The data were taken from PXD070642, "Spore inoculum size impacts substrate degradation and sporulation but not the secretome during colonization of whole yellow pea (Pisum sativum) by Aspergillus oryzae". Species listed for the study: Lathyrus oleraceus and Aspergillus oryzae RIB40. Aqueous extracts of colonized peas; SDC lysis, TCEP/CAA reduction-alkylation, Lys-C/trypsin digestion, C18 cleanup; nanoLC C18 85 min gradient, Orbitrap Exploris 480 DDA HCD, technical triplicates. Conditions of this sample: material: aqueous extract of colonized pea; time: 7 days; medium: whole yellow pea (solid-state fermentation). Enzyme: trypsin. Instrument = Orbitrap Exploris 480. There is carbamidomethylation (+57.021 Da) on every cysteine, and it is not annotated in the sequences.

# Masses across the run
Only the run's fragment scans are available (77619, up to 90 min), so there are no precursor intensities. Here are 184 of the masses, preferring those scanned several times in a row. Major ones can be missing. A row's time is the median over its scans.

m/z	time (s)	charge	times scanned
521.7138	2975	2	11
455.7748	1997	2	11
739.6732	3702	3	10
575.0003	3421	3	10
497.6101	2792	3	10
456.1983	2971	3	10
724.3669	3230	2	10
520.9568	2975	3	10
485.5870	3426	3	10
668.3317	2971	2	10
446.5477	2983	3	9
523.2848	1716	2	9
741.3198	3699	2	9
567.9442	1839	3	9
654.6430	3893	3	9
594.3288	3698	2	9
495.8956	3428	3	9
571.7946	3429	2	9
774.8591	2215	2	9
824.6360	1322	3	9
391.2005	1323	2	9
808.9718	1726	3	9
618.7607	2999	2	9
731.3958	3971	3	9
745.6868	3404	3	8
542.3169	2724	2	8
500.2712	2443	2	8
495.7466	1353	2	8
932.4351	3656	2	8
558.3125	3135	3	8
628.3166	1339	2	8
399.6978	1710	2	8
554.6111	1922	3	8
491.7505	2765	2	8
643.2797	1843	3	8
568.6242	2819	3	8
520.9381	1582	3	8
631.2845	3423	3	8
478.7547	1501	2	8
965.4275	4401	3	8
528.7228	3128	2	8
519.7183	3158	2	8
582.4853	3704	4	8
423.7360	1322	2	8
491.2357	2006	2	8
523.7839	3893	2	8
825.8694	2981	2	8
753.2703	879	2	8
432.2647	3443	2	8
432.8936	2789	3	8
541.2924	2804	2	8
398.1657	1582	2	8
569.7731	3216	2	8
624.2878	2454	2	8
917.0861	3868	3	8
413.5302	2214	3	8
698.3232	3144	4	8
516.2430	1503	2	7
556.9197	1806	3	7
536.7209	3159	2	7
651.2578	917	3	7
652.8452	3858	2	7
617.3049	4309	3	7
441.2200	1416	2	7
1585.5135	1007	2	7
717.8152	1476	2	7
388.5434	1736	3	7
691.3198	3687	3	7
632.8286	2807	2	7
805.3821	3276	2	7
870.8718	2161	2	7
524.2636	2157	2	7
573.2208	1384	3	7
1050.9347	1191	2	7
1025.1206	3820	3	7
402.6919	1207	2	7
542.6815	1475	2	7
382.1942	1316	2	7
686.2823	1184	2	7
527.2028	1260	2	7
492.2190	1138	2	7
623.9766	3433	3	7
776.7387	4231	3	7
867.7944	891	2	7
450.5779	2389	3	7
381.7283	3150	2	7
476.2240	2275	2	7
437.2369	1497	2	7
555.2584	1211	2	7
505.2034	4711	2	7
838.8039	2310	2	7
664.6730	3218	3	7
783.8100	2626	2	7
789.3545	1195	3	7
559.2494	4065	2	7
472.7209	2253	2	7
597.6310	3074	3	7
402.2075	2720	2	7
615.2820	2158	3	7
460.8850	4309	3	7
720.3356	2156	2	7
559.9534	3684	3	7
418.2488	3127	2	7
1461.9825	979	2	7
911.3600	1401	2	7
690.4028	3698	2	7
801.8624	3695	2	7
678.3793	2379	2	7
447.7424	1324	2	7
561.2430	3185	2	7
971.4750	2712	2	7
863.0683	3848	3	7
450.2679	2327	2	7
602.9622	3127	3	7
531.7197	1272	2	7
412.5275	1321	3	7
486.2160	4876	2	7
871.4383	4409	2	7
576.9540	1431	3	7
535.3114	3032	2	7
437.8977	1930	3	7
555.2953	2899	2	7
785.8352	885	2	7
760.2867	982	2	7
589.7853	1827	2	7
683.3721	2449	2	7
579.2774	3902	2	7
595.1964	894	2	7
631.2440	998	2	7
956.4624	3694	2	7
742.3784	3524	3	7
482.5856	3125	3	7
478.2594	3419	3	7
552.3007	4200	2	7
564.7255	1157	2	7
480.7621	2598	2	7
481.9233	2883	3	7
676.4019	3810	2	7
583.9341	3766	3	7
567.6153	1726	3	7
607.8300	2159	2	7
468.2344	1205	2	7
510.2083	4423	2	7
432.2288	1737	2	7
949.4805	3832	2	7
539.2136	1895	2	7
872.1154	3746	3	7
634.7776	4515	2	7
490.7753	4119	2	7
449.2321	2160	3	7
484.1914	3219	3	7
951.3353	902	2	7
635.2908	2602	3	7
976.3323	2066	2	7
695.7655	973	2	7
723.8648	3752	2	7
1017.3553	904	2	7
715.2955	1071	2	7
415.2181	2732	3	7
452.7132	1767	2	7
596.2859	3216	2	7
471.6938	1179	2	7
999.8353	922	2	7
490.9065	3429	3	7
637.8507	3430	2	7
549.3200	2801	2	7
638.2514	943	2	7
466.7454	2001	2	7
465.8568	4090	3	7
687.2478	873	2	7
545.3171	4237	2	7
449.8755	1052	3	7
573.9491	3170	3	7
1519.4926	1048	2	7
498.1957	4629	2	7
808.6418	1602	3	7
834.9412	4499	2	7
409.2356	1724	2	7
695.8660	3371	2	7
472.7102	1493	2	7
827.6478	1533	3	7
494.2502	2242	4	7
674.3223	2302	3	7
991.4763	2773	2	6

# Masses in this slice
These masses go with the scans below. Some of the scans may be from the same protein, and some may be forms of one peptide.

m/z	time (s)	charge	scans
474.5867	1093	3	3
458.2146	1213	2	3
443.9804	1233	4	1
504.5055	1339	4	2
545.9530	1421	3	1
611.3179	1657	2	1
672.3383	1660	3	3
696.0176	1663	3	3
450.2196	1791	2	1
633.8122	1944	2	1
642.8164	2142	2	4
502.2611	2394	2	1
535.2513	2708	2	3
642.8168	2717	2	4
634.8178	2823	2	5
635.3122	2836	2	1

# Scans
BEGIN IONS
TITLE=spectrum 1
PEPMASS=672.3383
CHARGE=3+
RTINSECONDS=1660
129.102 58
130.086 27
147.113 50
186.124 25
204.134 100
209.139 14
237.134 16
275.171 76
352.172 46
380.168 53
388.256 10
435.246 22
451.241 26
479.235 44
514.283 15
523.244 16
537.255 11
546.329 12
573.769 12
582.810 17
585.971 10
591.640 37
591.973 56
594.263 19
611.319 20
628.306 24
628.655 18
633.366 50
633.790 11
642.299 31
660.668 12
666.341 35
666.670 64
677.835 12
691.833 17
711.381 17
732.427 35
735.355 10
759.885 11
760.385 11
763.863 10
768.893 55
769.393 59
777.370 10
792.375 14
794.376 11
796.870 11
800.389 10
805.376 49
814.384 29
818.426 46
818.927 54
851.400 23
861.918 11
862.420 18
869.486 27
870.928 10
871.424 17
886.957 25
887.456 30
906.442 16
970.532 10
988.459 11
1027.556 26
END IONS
Top hit: GGQHVDSIGHGTHVSGTIAGK
Posterior probability: 99%
Protein: Alkaline protease 1 (alp1, P12547)
Labelled peaks: y1 +K (147.113) | y2 +G (204.134) | y3 +A (275.171) | y4 +I (388.256) | y6 +GT (546.329) | y8 +VS (732.427) | y9 +H (869.486) | y9^2 (435.246) | y10 +T (970.532) | y11 +G (1027.556) | y11^2 (514.283) | y12^2 +H (582.810) | y13^2 +G (611.319) | y15^2 +SI (711.381) | y16^2 +D (768.893) | y17^2 +V (818.426) | y18^2 +H (886.957) | y18^3 (591.640) | b4 (380.168) | b5 +V (479.235) | b6 +D (594.263) | b8 +SI (794.376) | b9 +G (851.400) | b10 +H (988.459) | b11^2 +G (523.244) | b12^2 +T (573.769) | b13^2 +H (642.299) | b14^2 +V (691.833) | b15^2 +S (735.355) | b16^2 +G (763.863) | b17^2 +T (814.384) | b18^2 +I (870.928) | b19^2 +A (906.442) | y1-H2O (129.102) | y1-NH3 (130.086) | y2-H2O (186.124) | y16-H2O^2 (759.885) | y16-NH3^2 (760.385) | b13-NH3^2 (633.790) | b17-H2O^2 (805.376) | b18-H2O^2 (861.918) | b18-NH3^2 (862.420) | a4 (352.172) | a5 (451.241) | p-H2O^3 (666.341) | p-NH3^3 (666.670) | HV-CO internal (209.139) | HV internal (237.134) | y18^3+i (591.973) | y16^2+i (769.393) | y17^2+i (818.927) | b18^2+i (871.424) | y18^2+i (887.456)

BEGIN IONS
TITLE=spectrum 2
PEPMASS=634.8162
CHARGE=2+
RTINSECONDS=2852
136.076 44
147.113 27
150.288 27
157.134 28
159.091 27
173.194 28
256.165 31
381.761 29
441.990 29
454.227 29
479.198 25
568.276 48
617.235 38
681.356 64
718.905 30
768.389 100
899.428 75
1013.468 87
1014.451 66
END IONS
Top hit: AAINMSLGGGYSK
Posterior probability: 99%
Protein: Alkaline protease 1 (alp1, P12547)
Labelled peaks: y1 +K (147.113) | y4 +GYS (454.227) | y6 +GG (568.276) | y7 +L (681.356) | y8 +S (768.389) | y9 +M (899.428) | y10 +N (1013.468) | b3 +AAI (256.165) | Imm-Y (136.076)

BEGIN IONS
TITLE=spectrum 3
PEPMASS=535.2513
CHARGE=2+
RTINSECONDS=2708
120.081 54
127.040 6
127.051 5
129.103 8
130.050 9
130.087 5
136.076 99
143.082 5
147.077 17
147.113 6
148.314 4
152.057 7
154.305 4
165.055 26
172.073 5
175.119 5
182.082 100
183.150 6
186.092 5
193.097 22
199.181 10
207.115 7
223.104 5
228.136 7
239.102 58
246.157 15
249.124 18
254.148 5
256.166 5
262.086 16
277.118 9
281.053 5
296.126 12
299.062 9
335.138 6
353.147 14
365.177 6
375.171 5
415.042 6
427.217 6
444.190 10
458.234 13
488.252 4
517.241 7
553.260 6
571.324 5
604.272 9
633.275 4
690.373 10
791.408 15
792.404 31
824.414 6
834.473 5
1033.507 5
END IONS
Top hit: AAINM(ox)SLGGGY
Posterior probability: 99%
Protein: Alkaline protease 1 (alp1, P12547)
Labelled peaks: y1 +Y (182.082) | y2 +G (239.102) | y3 +G (296.126) | y4 +G (353.147) | y6 +SL (553.260) | b2 +AA (143.082) | b3 +I (256.166) | b5 +NM(ox) (517.241) | b6 +S (604.272) | y4-H2O (335.138) | GGG internal (172.073) | IN internal (228.136) | NM(ox) internal (262.086) | INM(ox) internal (375.171) | Imm-Y (136.076)

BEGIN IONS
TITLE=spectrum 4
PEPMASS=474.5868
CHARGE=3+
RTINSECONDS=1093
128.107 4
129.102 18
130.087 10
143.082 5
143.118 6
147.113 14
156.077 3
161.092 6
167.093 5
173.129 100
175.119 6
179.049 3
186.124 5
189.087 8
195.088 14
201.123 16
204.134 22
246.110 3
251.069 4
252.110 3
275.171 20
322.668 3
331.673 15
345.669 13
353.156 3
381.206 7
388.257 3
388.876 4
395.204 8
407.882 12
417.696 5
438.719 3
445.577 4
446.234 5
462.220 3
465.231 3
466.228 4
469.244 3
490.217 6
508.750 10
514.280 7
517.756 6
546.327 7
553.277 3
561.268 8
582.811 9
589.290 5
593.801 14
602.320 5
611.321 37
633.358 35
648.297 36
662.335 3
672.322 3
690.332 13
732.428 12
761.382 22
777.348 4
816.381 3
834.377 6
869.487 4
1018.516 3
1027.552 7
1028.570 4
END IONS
Against scan 1, the neutral mass is about 593.25 Da lighter. Shared peaks include that scan's y4, y6, y8, y9, y11, y11^2, y12^2 and y13^2. Shifted by that mass, divided by the ion's charge: that scan's b8 to 201.123 (b2 here), b10 to 395.204 (b4 here), b13^2 to 345.669 (b7^2 here), b15^2 to 438.719 (b9^2 here), b17^2 to 517.756 (b11^2 here).
Top hit: SIGHGTHVSGTIAGK
Posterior probability: 99%
Protein: Alkaline protease 1 (alp1, P12547)
Labelled peaks: y1 +K (147.113) | y2 +G (204.134) | y3 +A (275.171) | y4 +I (388.257) | y6 +GT (546.327) | y7 +S (633.358) | y8 +V (732.428) | y9 +H (869.487) | y11 +GT (1027.552) | y11^2 (514.280) | y12^2 +H (582.811) | y12^3 (388.876) | y13^2 +G (611.321) | y13^3 (407.882) | y14^3 +I (445.577) | b2 +SI (201.123) | b4 +GH (395.204) | b6 +GT (553.277) | b7 +H (690.332) | b7^2 (345.669) | b9^2 +VS (438.719) | b11^2 +GT (517.756) | y1-H2O (129.102) | y1-NH3 (130.087) | y2-H2O (186.124) | y13-H2O^2 (602.320) | b7-H2O (672.322) | b11-H2O^2 (508.750) | a2 (173.129) | a7 (662.335) | GH-CO internal (167.093) | GH internal (195.088) | SGT internal (246.110) | GHG internal (252.110) | GHGT internal (353.156)

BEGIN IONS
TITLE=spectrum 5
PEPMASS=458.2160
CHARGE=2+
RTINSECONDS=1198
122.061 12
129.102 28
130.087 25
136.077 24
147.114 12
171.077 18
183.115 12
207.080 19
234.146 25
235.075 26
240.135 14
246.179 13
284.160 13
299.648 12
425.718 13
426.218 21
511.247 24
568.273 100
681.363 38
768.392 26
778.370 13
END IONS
Relative to scan 2, the neutral mass is about 353.20 Da lighter. Shared peaks include scan 2's y1, y6, y7 and y8.
Top hit: M(ox)SLGGGYSK
Posterior probability: 99%
Protein: Alkaline protease 1 (alp1, P12547)
Labelled peaks: y1 +K (147.114) | y2 +S (234.146) | y6 (568.273) | y7 +L (681.363) | y8 +S (768.392) | b2 +M(ox)S (235.075) | y1-H2O (129.102) | y1-NH3 (130.087) | b2-CH4SO (171.077) | b3-CH4SO (284.160) | a2 (207.080) | p-CH4SO^2 (426.218) | Imm-Y (136.077)

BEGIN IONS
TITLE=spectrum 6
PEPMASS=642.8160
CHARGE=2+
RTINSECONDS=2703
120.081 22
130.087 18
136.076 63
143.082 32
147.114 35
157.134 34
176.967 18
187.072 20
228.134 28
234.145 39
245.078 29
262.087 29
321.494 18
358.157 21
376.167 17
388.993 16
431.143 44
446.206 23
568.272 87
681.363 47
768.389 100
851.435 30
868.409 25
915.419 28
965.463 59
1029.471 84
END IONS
Compared with scan 2, the neutral mass is about 16.00 Da heavier. Shared peaks include scan 2's y1, y6, y7 and y8. Shifted by that mass: that scan's y9 to 915.419, y10 to 1029.471.
Top hit: AAINM(ox)SLGGGYSK
Posterior probability: 99%
Protein: Alkaline protease 1 (alp1, P12547)
Labelled peaks: y1 +K (147.114) | y2 +S (234.145) | y6 (568.272) | y7 +L (681.363) | y8 +S (768.389) | y9 +M(ox) (915.419) | y10 +N (1029.471) | b2 +AA (143.082) | y1-NH3 (130.087) | IN internal (228.134) | NM(ox) internal (262.087) | AINM(ox) internal (446.206) | Imm-Y (136.076)

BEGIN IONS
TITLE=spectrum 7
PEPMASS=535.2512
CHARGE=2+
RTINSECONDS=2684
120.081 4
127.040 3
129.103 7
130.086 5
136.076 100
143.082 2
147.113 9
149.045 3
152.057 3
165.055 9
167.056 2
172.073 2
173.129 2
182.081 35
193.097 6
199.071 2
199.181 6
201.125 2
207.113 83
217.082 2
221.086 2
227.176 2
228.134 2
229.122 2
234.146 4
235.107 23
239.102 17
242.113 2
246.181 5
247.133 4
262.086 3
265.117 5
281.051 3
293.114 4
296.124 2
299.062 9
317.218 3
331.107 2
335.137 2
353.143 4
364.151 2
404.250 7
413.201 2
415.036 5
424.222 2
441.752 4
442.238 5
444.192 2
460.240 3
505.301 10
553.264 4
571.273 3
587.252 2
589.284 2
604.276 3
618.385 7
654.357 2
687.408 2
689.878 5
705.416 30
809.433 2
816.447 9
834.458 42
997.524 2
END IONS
Same precursor as scan 3 and at about the same time. Recurring here: scan 3's b2, b6, y1, y2, y3, y4 and y6.
Top hit: AAINM(ox)SLGGGY
Posterior probability: 99%
Protein: Alkaline protease 1 (alp1, P12547)
Labelled peaks: y1 +Y (182.081) | y2 +G (239.102) | y3 +G (296.124) | y4 +G (353.143) | y6 +SL (553.264) | b2 +AA (143.082) | b6 (604.276) | y4-H2O (335.137) | b6-NH3 (587.252) | GGG internal (172.073) | LGG internal (228.134) | Imm-Y (136.076)

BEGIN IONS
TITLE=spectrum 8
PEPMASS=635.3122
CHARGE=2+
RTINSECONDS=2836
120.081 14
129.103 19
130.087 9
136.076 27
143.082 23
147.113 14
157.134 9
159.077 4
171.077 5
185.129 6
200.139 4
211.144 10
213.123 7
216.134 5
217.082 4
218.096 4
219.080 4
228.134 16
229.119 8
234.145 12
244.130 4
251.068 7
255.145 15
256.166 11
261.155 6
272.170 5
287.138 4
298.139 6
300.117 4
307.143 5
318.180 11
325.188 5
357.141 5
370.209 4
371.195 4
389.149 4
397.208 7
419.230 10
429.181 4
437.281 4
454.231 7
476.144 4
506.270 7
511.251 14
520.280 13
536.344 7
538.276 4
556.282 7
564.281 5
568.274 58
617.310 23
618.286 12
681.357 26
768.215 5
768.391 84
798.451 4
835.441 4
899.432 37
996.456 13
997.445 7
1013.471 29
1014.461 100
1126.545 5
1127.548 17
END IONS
Against scan 2, the neutral mass is about 0.99 Da heavier. Recurring here: that scan's b3, y1, y4, y6, y7, y8 and y9. Shifted by that mass: that scan's y10 to 1014.461.
Top hit: AAIN(deam)MSLGGGYSK
Posterior probability: 98%
Protein: Alkaline protease 1 (alp1, P12547)
Labelled peaks: y1 +K (147.113) | y2 +S (234.145) | y3 +Y (397.208) | y4 +G (454.231) | y5 +G (511.251) | y6 +G (568.274) | y7 +L (681.357) | y8 +S (768.391) | y9 +M (899.432) | y10 +N(deam) (1014.461) | y11 +I (1127.548) | y11^2 (564.281) | b2 +AA (143.082) | b3 +I (256.166) | b4 +N(deam) (371.195) | y1-H2O (129.103) | y1-NH3 (130.087) | y2-H2O (216.134) | y10-H2O (996.456) | y10-NH3 (997.445) | AI-CO internal (157.134) | AI internal (185.129) | MS internal (219.080) | LGG internal (228.134) | IN(deam) internal (229.119) | Imm-Y (136.076)

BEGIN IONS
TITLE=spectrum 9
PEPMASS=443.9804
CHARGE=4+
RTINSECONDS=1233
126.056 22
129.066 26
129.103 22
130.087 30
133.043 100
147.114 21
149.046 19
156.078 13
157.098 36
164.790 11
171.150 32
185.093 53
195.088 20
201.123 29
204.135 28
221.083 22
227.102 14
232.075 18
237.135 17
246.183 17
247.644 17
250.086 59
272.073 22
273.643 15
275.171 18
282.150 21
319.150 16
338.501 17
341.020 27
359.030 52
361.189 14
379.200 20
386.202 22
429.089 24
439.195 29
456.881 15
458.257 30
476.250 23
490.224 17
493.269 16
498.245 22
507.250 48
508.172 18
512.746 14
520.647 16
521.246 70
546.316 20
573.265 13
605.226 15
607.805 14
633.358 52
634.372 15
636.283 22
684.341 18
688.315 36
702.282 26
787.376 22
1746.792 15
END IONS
Against scan 1, the neutral mass is about 242.10 Da lighter. Shared peaks include scan 1's y1, y2, y3 and y6. Moved by the same mass, divided by the ion's charge: that scan's b5 to 237.135 (b2 here), b13^2 to 521.246 (b10^2 here).
Top hit: HVDSIGHGTHVSGTIAGK
Posterior probability: 90%
Protein: Alkaline protease 1 (alp1, P12547)
Labelled peaks: y1 +K (147.114) | y2 +G (204.135) | y3 +A (275.171) | y6 +GTI (546.316) | y7 +S (633.358) | b2 +HV (237.135) | b4 +DS (439.195) | b10^2 (521.246) | y1-H2O (129.103) | y1-NH3 (130.087)

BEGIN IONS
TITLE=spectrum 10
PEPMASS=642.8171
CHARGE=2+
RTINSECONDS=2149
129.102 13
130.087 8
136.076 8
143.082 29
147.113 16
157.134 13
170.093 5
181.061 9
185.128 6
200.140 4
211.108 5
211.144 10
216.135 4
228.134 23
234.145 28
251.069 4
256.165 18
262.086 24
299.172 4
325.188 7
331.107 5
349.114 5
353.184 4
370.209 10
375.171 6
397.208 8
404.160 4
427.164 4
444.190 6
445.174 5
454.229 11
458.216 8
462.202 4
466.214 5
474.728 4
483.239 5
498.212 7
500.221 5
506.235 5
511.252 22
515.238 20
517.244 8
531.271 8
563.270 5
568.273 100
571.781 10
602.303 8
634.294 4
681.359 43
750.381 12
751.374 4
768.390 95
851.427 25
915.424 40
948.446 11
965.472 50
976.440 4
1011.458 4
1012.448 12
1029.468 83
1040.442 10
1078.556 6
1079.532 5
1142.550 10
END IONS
Same precursor as scan 6, but 9 min earlier. Shared peaks include scan 6's b2, y1, y2, y6, y7, y8, y9 and y10.
Top hit: AAINM(ox)SLGGGYSK
Posterior probability: 99%
Protein: Alkaline protease 1 (alp1, P12547)
Labelled peaks: y1 +K (147.113) | y2 +S (234.145) | y3 +Y (397.208) | y4 +G (454.229) | y5 +G (511.252) | y6 +G (568.273) | y7 +L (681.359) | y8 +S (768.390) | y9 +M(ox) (915.424) | y9^2 (458.216) | y10 +N (1029.468) | y10^2 (515.238) | y11 +I (1142.550) | y11^2 (571.781) | b2 +AA (143.082) | b3 +I (256.165) | b4 +N (370.209) | b5 +M(ox) (517.244) | y1-H2O (129.102) | y1-NH3 (130.087) | y2-H2O (216.135) | y8-H2O (750.381) | y9-CH4SO (851.427) | y10-CH4SO (965.472) | y10-H2O (1011.458) | y10-NH3 (1012.448) | y10-CH4SO^2 (483.239) | y10-H2O^2 (506.235) | y11-CH4SO (1078.556) | y11-NH3^2 (563.270) | b4-NH3 (353.184) | b5-NH3 (500.221) | AI-CO internal (157.134) | AI internal (185.128) | IN-CO internal (200.140) | IN internal (228.134) | NM(ox) internal (262.086) | AIN internal (299.172) | INM(ox) internal (375.171) | INM(ox)S internal (462.202) | Imm-Y (136.076)

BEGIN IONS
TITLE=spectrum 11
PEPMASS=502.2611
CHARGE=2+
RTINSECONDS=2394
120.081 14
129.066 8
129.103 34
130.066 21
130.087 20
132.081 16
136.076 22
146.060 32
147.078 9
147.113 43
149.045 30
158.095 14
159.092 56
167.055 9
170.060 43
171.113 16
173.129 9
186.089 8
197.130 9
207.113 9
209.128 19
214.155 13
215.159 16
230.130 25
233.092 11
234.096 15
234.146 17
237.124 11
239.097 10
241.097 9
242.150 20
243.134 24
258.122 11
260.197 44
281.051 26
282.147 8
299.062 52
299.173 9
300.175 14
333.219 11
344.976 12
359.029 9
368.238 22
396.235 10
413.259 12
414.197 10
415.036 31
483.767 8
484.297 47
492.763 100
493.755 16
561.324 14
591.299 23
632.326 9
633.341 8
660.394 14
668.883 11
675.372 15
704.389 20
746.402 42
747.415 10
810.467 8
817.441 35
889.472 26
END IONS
Top hit: WAANDIVSK
Posterior probability: 99%
Protein: Alkaline protease 1 (alp1, P12547)
Labelled peaks: y1 +K (147.113) | y2 +S (234.146) | y3 +V (333.219) | y5 +DI (561.324) | y6 +N (675.372) | y7 +A (746.402) | y8 +A (817.441) | b2 +WA (258.122) | y1-H2O (129.103) | y1-NH3 (130.087) | a2 (230.130) | p-NH3^2 (493.755) | ANDI internal (414.197) | Imm-W (159.092)

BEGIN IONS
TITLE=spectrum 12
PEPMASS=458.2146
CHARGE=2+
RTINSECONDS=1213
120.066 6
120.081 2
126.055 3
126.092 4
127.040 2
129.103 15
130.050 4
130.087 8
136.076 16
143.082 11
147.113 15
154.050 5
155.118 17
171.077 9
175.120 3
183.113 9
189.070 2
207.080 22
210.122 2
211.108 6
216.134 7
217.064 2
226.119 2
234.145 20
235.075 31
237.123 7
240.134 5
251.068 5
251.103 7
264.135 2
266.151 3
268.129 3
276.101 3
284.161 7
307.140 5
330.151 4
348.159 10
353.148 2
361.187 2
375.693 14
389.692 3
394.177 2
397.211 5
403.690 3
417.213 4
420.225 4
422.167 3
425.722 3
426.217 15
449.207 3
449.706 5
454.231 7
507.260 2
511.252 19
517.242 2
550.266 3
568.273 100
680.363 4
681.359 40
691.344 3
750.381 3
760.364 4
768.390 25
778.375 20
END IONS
Same precursor as scan 5 and at about the same time. Shared peaks include scan 5's b2, y1, y2, y6, y7 and y8.
Top hit: M(ox)SLGGGYSK
Posterior probability: 99%
Protein: Alkaline protease 1 (alp1, P12547)
Labelled peaks: y1 +K (147.113) | y2 +S (234.145) | y3 +Y (397.211) | y4 +G (454.231) | y5 +G (511.252) | y6 +G (568.273) | y7 +L (681.359) | y8 +S (768.390) | b2 +M(ox)S (235.075) | b3 +L (348.159) | y1-H2O (129.103) | y1-NH3 (130.087) | y2-H2O (216.134) | y6-H2O (550.266) | y8-H2O (750.381) | y8-H2O^2 (375.693) | b2-CH4SO (171.077) | b2-H2O (217.064) | b3-CH4SO (284.161) | b3-H2O (330.151) | a2 (207.080) | p-CH4SO^2 (426.217) | p-H2O^2 (449.207) | p-NH3^2 (449.706) | YS internal (251.103) | Imm-Y (136.076)

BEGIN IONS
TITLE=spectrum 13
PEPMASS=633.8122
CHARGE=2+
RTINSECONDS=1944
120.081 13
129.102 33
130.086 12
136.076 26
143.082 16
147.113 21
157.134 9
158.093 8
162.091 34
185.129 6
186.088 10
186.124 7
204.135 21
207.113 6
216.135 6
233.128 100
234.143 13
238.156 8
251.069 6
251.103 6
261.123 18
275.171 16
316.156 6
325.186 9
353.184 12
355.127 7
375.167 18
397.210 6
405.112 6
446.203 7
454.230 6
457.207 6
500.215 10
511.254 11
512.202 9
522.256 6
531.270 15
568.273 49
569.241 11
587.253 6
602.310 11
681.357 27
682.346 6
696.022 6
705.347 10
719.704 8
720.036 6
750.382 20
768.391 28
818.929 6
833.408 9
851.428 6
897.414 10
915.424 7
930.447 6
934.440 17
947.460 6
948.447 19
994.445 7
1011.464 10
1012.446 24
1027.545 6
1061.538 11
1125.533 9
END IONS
Top hit: none found

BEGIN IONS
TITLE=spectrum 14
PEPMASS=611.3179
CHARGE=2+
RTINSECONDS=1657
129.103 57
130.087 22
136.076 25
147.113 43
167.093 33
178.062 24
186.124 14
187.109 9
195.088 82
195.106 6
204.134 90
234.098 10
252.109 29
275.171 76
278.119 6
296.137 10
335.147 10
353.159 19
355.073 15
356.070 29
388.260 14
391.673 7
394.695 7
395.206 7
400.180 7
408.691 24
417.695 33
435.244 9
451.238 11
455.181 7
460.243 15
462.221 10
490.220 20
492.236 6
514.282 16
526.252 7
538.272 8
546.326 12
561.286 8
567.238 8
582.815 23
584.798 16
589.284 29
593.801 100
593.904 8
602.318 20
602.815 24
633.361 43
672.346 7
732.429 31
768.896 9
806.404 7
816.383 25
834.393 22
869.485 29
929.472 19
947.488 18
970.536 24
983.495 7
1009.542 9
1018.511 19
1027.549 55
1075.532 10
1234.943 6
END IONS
Compared with scan 4, this peptide measures about 200.12 Da lighter. Shared peaks include that scan's y4, y6, y7, y8, y9, y11, y11^2 and y12^2. Shifted by that mass, divided by the ion's charge: that scan's b4 to 195.088 (b2 here), b6 to 353.159 (b4 here), b7 to 490.220 (b5 here), b11^2 to 417.695 (b9^2 here).
Top hit: GHGTHVSGTIAGK
Posterior probability: 99%
Protein: Alkaline protease 1 (alp1, P12547)
Labelled peaks: y1 +K (147.113) | y2 +G (204.134) | y3 +A (275.171) | y4 +I (388.260) | y6 +GT (546.326) | y7 +S (633.361) | y8 +V (732.429) | y9 +H (869.485) | y9^2 (435.244) | y10 +T (970.536) | y11 +G (1027.549) | y11^2 (514.282) | y12^2 +H (582.815) | b2 +GH (195.088) | b3 +G (252.109) | b4 +T (353.159) | b5 +H (490.220) | b6 +V (589.284) | b9 +SGT (834.393) | b9^2 (417.695) | b10 +I (947.488) | b11 +A (1018.511) | b12 +G (1075.532) | b12^2 (538.272) | y1-H2O (129.103) | y1-NH3 (130.087) | y2-H2O (186.124) | y2-NH3 (187.109) | y11-H2O (1009.542) | b3-H2O (234.098) | b4-H2O (335.147) | b9-H2O (816.383) | b9-H2O^2 (408.691) | b10-H2O (929.472) | a2 (167.093) | a5 (462.221) | p-H2O^2 (602.318) | p-NH3^2 (602.815) | HGT internal (296.137) | GTHV internal (395.206)

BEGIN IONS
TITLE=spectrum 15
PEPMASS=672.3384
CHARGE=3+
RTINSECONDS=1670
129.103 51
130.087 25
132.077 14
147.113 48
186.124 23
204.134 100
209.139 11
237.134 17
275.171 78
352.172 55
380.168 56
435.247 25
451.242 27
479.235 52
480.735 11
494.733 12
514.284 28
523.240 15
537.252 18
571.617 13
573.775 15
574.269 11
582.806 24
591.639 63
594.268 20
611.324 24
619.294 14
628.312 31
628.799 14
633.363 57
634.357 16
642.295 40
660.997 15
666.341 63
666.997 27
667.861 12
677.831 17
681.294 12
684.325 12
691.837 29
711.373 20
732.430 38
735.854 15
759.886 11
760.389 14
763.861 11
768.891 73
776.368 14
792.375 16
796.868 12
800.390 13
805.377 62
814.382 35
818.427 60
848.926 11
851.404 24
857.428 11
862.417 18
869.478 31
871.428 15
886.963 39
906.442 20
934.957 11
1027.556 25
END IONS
Same precursor as scan 1 and at about the same time. The peaks in common include that scan's y11^2, y12^2, y13^2, y15^2, y16^2, y17^2, y18^2 and y18^3.
Top hit: GGQHVDSIGHGTHVSGTIAGK
Posterior probability: 99%
Protein: Alkaline protease 1 (alp1, P12547)
Labelled peaks: y1 +K (147.113) | y2 +G (204.134) | y3 +A (275.171) | y7 (633.363) | y8 +V (732.430) | y9 +H (869.478) | y9^2 (435.247) | y11 +GT (1027.556) | y11^2 (514.284) | y12^2 +H (582.806) | y13^2 +G (611.324) | y14^2 +I (667.861) | y15^2 +S (711.373) | y16^2 +D (768.891) | y17^2 +V (818.427) | y18^2 +H (886.963) | y18^3 (591.639) | b4 (380.168) | b5 +V (479.235) | b6 +D (594.268) | b7 +S (681.294) | b9 +IG (851.404) | b10^2 +H (494.733) | b11^2 +G (523.240) | b12^2 +T (573.775) | b13^2 +H (642.295) | b14^2 +V (691.837) | b16^2 +SG (763.861) | b17^2 +T (814.382) | b19^2 +IA (906.442) | b20^2 +G (934.957) | y1-H2O (129.103) | y1-NH3 (130.087) | y2-H2O (186.124) | y16-H2O^2 (759.886) | y16-NH3^2 (760.389) | b8-H2O (776.368) | b17-H2O^2 (805.377) | b18-NH3^2 (862.417) | a4 (352.172) | a5 (451.242) | p-H2O^3 (666.341) | HV-CO internal (209.139) | HV internal (237.134)

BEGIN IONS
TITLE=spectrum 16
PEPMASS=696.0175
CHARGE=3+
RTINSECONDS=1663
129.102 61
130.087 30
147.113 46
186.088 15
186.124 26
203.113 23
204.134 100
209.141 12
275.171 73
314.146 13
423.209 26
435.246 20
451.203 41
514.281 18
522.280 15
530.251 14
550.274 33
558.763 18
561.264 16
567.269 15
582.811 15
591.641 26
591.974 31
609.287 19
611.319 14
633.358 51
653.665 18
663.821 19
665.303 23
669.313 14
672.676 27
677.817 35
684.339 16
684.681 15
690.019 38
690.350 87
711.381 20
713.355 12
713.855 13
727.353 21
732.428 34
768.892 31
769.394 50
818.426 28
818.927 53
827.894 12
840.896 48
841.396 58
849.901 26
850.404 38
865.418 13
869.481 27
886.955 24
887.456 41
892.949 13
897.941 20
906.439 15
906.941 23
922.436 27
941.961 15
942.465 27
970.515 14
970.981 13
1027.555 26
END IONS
Compared with scan 15, this peptide measures about 71.04 Da heavier. The peaks in common include that scan's y11, y11^2, y12^2, y13^2, y15^2, y16^2, y17^2 and y18^2. Moved by the same mass, divided by the ion's charge: that scan's b4 to 451.203 (b5 here), b5 to 550.274 (b6 here), b6 to 665.303 (b7 here), b9 to 922.436 (b10 here), b10^2 to 530.251 (b11^2 here).
Top hit: AGGQHVDSIGHGTHVSGTIAGK
Posterior probability: 99%
Protein: Alkaline protease 1 (alp1, P12547)
Labelled peaks: y1 +K (147.113) | y2 +G (204.134) | y3 +A (275.171) | y7 (633.358) | y8 +V (732.428) | y9 +H (869.481) | y9^2 (435.246) | y11 +GT (1027.555) | y11^2 (514.281) | y12^2 +H (582.811) | y13^2 +G (611.319) | y15^2 +SI (711.381) | y16^2 +D (768.892) | y17^2 +V (818.426) | y18^2 +H (886.955) | b3 +AGG (186.088) | b4 +Q (314.146) | b5 +H (451.203) | b6 +V (550.274) | b7 +D (665.303) | b9 +SI (865.418) | b10 +G (922.436) | b11^2 +H (530.251) | b12^2 +G (558.763) | b13^2 +T (609.287) | b14^2 +H (677.817) | b15^2 +V (727.353) | b18^2 +SGT (849.901) | b19^2 +I (906.439) | b20^2 +A (941.961) | y1-H2O (129.102) | y1-NH3 (130.087) | y2-H2O (186.124) | y19-NH3^2 (942.465) | y20-NH3^2 (970.981) | b18-H2O^2 (840.896) | b18-NH3^2 (841.396) | a5 (423.209) | a6 (522.280) | p-H2O^3 (690.019) | p-NH3^3 (690.350) | y16^2+i (769.394) | y17^2+i (818.927) | b18^2+i (850.404) | y18^2+i (887.456) | b19^2+i (906.941)

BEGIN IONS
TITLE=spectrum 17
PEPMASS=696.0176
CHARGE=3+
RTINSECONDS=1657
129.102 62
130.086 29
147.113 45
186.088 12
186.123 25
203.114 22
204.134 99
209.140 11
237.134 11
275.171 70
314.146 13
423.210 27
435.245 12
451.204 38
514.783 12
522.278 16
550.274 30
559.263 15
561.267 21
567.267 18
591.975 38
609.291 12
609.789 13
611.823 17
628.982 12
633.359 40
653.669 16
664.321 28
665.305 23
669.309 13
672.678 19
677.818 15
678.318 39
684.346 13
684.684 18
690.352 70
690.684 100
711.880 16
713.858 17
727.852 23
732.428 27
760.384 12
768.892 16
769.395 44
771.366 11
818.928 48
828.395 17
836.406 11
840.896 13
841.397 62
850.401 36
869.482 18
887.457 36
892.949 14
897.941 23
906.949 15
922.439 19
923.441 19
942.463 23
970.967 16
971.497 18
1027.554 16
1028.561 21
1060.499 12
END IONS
Same precursor as scan 16 and at about the same time. Recurring here: that scan's y2, y3, y7, y8, y9, y9^2, y11 and y16^2.
Top hit: AGGQHVDSIGHGTHVSGTIAGK
Posterior probability: 99%
Protein: Alkaline protease 1 (alp1, P12547)
Labelled peaks: y1 +K (147.113) | y2 +G (204.134) | y3 +A (275.171) | y7 (633.359) | y8 +V (732.428) | y9 +H (869.482) | y9^2 (435.245) | y11 +GT (1027.554) | y16^2 (768.892) | b3 +AGG (186.088) | b4 +Q (314.146) | b5 +H (451.204) | b6 +V (550.274) | b7 +D (665.305) | b10 +SIG (922.439) | b13^2 +HGT (609.291) | b14^2 +H (677.818) | y1-H2O (129.102) | y1-NH3 (130.086) | y2-H2O (186.123) | y16-NH3^2 (760.384) | y19-NH3^2 (942.463) | b14-NH3^2 (669.309) | b18-H2O^2 (840.896) | b18-NH3^2 (841.397) | b19-NH3^2 (897.941) | a5 (423.210) | a6 (522.278) | p-NH3^3 (690.352) | HV-CO internal (209.140) | HV internal (237.134) | b13^2+i (609.789) | p-NH3^3+i (690.684) | b10+i (923.441)

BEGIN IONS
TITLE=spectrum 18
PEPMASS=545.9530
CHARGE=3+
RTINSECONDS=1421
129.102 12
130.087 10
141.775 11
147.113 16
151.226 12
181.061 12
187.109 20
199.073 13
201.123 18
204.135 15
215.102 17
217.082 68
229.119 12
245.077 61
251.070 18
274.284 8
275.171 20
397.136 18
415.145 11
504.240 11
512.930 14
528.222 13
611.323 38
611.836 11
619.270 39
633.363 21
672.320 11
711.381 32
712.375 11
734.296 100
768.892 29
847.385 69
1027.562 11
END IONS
Against scan 9, this peptide measures about 137.06 Da lighter. Shared peaks include that scan's y1, y2, y3 and y7.
Top hit: VDSIGHGTHVSGTIAGK
Posterior probability: 99%
Protein: Alkaline protease 1 (alp1, P12547)
Labelled peaks: y1 +K (147.113) | y2 +G (204.135) | y3 +A (275.171) | y7 (633.363) | y11 (1027.562) | y13^2 +GH (611.323) | y15^2 +SI (711.381) | y16^2 +D (768.892) | y16^3 (512.930) | b2 +VD (215.102) | y1-H2O (129.102) | y1-NH3 (130.087) | a2 (187.109)

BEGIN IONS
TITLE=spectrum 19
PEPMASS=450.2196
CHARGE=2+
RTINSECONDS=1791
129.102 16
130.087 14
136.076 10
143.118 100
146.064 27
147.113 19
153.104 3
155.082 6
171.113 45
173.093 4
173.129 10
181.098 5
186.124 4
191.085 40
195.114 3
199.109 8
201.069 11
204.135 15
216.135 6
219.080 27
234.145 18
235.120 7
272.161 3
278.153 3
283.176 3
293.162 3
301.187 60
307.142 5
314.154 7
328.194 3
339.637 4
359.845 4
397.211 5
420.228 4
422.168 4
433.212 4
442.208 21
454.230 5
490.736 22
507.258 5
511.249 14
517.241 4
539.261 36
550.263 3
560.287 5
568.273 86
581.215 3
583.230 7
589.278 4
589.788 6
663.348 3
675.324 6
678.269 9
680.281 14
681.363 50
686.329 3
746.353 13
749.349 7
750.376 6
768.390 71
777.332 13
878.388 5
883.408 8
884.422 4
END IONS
Relative to scan 12, this peptide measures about 15.99 Da lighter. Shared peaks include that scan's y1, y2, y3, y4, y5, y6, y7 and y8. Moved by the same mass: scan 12's b2 to 219.080.
Top hit: MSLGGGYSK
Posterior probability: 99%
Protein: Alkaline protease 1 (alp1, P12547)
Labelled peaks: y1 +K (147.113) | y2 +S (234.145) | y3 +Y (397.211) | y4 +G (454.230) | y5 +G (511.249) | y6 +G (568.273) | y7 +L (681.363) | y8 +S (768.390) | b2 +MS (219.080) | y1-H2O (129.102) | y1-NH3 (130.087) | y2-H2O (216.135) | y6-H2O (550.263) | y7-H2O (663.348) | y8-H2O (750.376) | b2-H2O (201.069) | b3-H2O (314.154) | a2 (191.085) | LG-CO internal (143.118) | LG internal (171.113) | Imm-Y (136.076)

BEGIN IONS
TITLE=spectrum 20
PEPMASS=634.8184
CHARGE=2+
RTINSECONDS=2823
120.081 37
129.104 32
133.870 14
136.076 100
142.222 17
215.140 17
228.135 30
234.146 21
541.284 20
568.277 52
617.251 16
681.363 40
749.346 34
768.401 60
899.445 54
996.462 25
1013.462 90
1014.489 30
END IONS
The same precursor as scan 2 and at about the same time. Recurring here: that scan's y6, y7, y8, y9 and y10.
Top hit: AAINMSLGGGYSK
Posterior probability: 99%
Protein: Alkaline protease 1 (alp1, P12547)
Labelled peaks: y2 +SK (234.146) | y6 (568.277) | y7 +L (681.363) | y8 +S (768.401) | y9 +M (899.445) | y10 +N (1013.462) | y1-H2O (129.104) | y10-NH3 (996.462) | IN internal (228.135) | Imm-Y (136.076)

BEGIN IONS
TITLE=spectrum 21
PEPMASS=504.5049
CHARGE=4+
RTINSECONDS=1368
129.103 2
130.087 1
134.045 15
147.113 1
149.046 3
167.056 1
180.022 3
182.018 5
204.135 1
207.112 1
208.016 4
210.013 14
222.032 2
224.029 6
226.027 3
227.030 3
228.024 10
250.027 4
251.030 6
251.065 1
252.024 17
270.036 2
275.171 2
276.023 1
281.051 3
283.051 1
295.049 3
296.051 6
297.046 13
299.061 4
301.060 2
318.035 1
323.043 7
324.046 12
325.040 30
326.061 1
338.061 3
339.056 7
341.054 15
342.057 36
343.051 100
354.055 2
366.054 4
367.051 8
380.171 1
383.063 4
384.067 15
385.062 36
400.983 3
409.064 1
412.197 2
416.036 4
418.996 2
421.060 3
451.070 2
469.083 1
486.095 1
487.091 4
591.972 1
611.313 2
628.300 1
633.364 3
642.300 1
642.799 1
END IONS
The same neutral mass as scan 1, at another charge, but 5 min earlier. Recurring here: that scan's b4, b13^2, y1, y2, y3 and y13^2.
Top hit: GGQHVDSIGHGTHVSGTIAGK
Posterior probability: 75%
Protein: Alkaline protease 1 (alp1, P12547), if the peptide is right
Labelled peaks: y1 +K (147.113) | y2 +G (204.135) | y3 +A (275.171) | y7 (633.364) | y13^2 (611.313) | b4 (380.171) | b13^2 (642.300) | y1-H2O (129.103) | y1-NH3 (130.087) | b13^2+i (642.799)

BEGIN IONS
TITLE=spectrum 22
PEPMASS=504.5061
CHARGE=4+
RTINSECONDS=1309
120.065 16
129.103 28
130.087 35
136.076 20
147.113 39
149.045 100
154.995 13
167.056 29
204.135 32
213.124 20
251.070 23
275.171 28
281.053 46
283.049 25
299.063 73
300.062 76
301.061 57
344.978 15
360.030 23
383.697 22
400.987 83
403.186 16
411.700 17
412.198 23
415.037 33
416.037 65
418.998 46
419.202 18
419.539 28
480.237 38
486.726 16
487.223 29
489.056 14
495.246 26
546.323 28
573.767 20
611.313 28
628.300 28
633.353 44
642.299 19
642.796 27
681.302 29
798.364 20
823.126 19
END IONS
Same neutral mass as scan 15, in a different charge state, but 6 min earlier. Shared peaks include that scan's b7, b12^2, b13^2, y1, y2, y3, y7 and y13^2.
Top hit: GGQHVDSIGHGTHVSGTIAGK
Posterior probability: 90%
Protein: Alkaline protease 1 (alp1, P12547)
Labelled peaks: y1 +K (147.113) | y2 +G (204.135) | y3 +A (275.171) | y6 +GTI (546.323) | y7 +S (633.353) | y13^2 (611.313) | b7 (681.302) | b12^2 (573.767) | b13^2 +H (642.299) | y1-H2O (129.103) | y1-NH3 (130.087) | b13^2+i (642.796)

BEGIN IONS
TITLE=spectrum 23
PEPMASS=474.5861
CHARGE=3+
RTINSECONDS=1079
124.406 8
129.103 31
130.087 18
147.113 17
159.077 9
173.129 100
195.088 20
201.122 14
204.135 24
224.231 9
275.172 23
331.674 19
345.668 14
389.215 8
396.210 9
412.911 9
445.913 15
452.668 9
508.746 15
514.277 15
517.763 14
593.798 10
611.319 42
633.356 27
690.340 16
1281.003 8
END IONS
Same precursor as scan 4 and at about the same time. Recurring here: scan 4's b7^2, b11^2, y1, y2, y3, y7, y11^2 and y13^2.
Top hit: SIGHGTHVSGTIAGK
Posterior probability: 99%
Protein: Alkaline protease 1 (alp1, P12547)
Labelled peaks: y1 +K (147.113) | y2 +G (204.135) | y3 +A (275.172) | y7 (633.356) | y11^2 (514.277) | y13^2 +GH (611.319) | b2 +SI (201.122) | b7 (690.340) | b7^2 (345.668) | b11^2 (517.763) | y1-H2O (129.103) | y1-NH3 (130.087) | b11-H2O^2 (508.746) | a2 (173.129) | GT internal (159.077) | GH internal (195.088)

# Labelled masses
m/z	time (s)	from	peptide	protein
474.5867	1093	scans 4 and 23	SIGHGTHVSGTIAGK	alp1
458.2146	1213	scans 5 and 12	M(ox)SLGGGYSK	alp1
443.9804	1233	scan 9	HVDSIGHGTHVSGTIAGK	alp1
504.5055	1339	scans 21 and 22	GGQHVDSIGHGTHVSGTIAGK	alp1
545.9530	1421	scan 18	VDSIGHGTHVSGTIAGK	alp1
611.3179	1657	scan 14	GHGTHVSGTIAGK	alp1
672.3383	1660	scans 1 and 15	GGQHVDSIGHGTHVSGTIAGK	alp1
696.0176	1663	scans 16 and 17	AGGQHVDSIGHGTHVSGTIAGK	alp1
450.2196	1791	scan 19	MSLGGGYSK	alp1
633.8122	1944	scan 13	unassigned	-
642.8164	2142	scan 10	AAINM(ox)SLGGGYSK	alp1
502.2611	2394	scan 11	WAANDIVSK	alp1
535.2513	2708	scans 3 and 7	AAINM(ox)SLGGGY	alp1
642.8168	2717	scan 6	AAINM(ox)SLGGGYSK	alp1
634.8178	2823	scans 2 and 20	AAINMSLGGGYSK	alp1
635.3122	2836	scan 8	AAIN(deam)MSLGGGYSK	alp1

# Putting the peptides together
- Scans 1, 2, 3, 4, 5, 6, 7, 8, 9, 10, 11, 12, 14, 15, 16, 17, 18, 19, 20, 22 and 23: 10 peptides of Alkaline protease 1 (alp1, P12547). These scans cover residues 183-204, 236-244 and 250-262 of its 403 residues. Scan 21 may belong here too.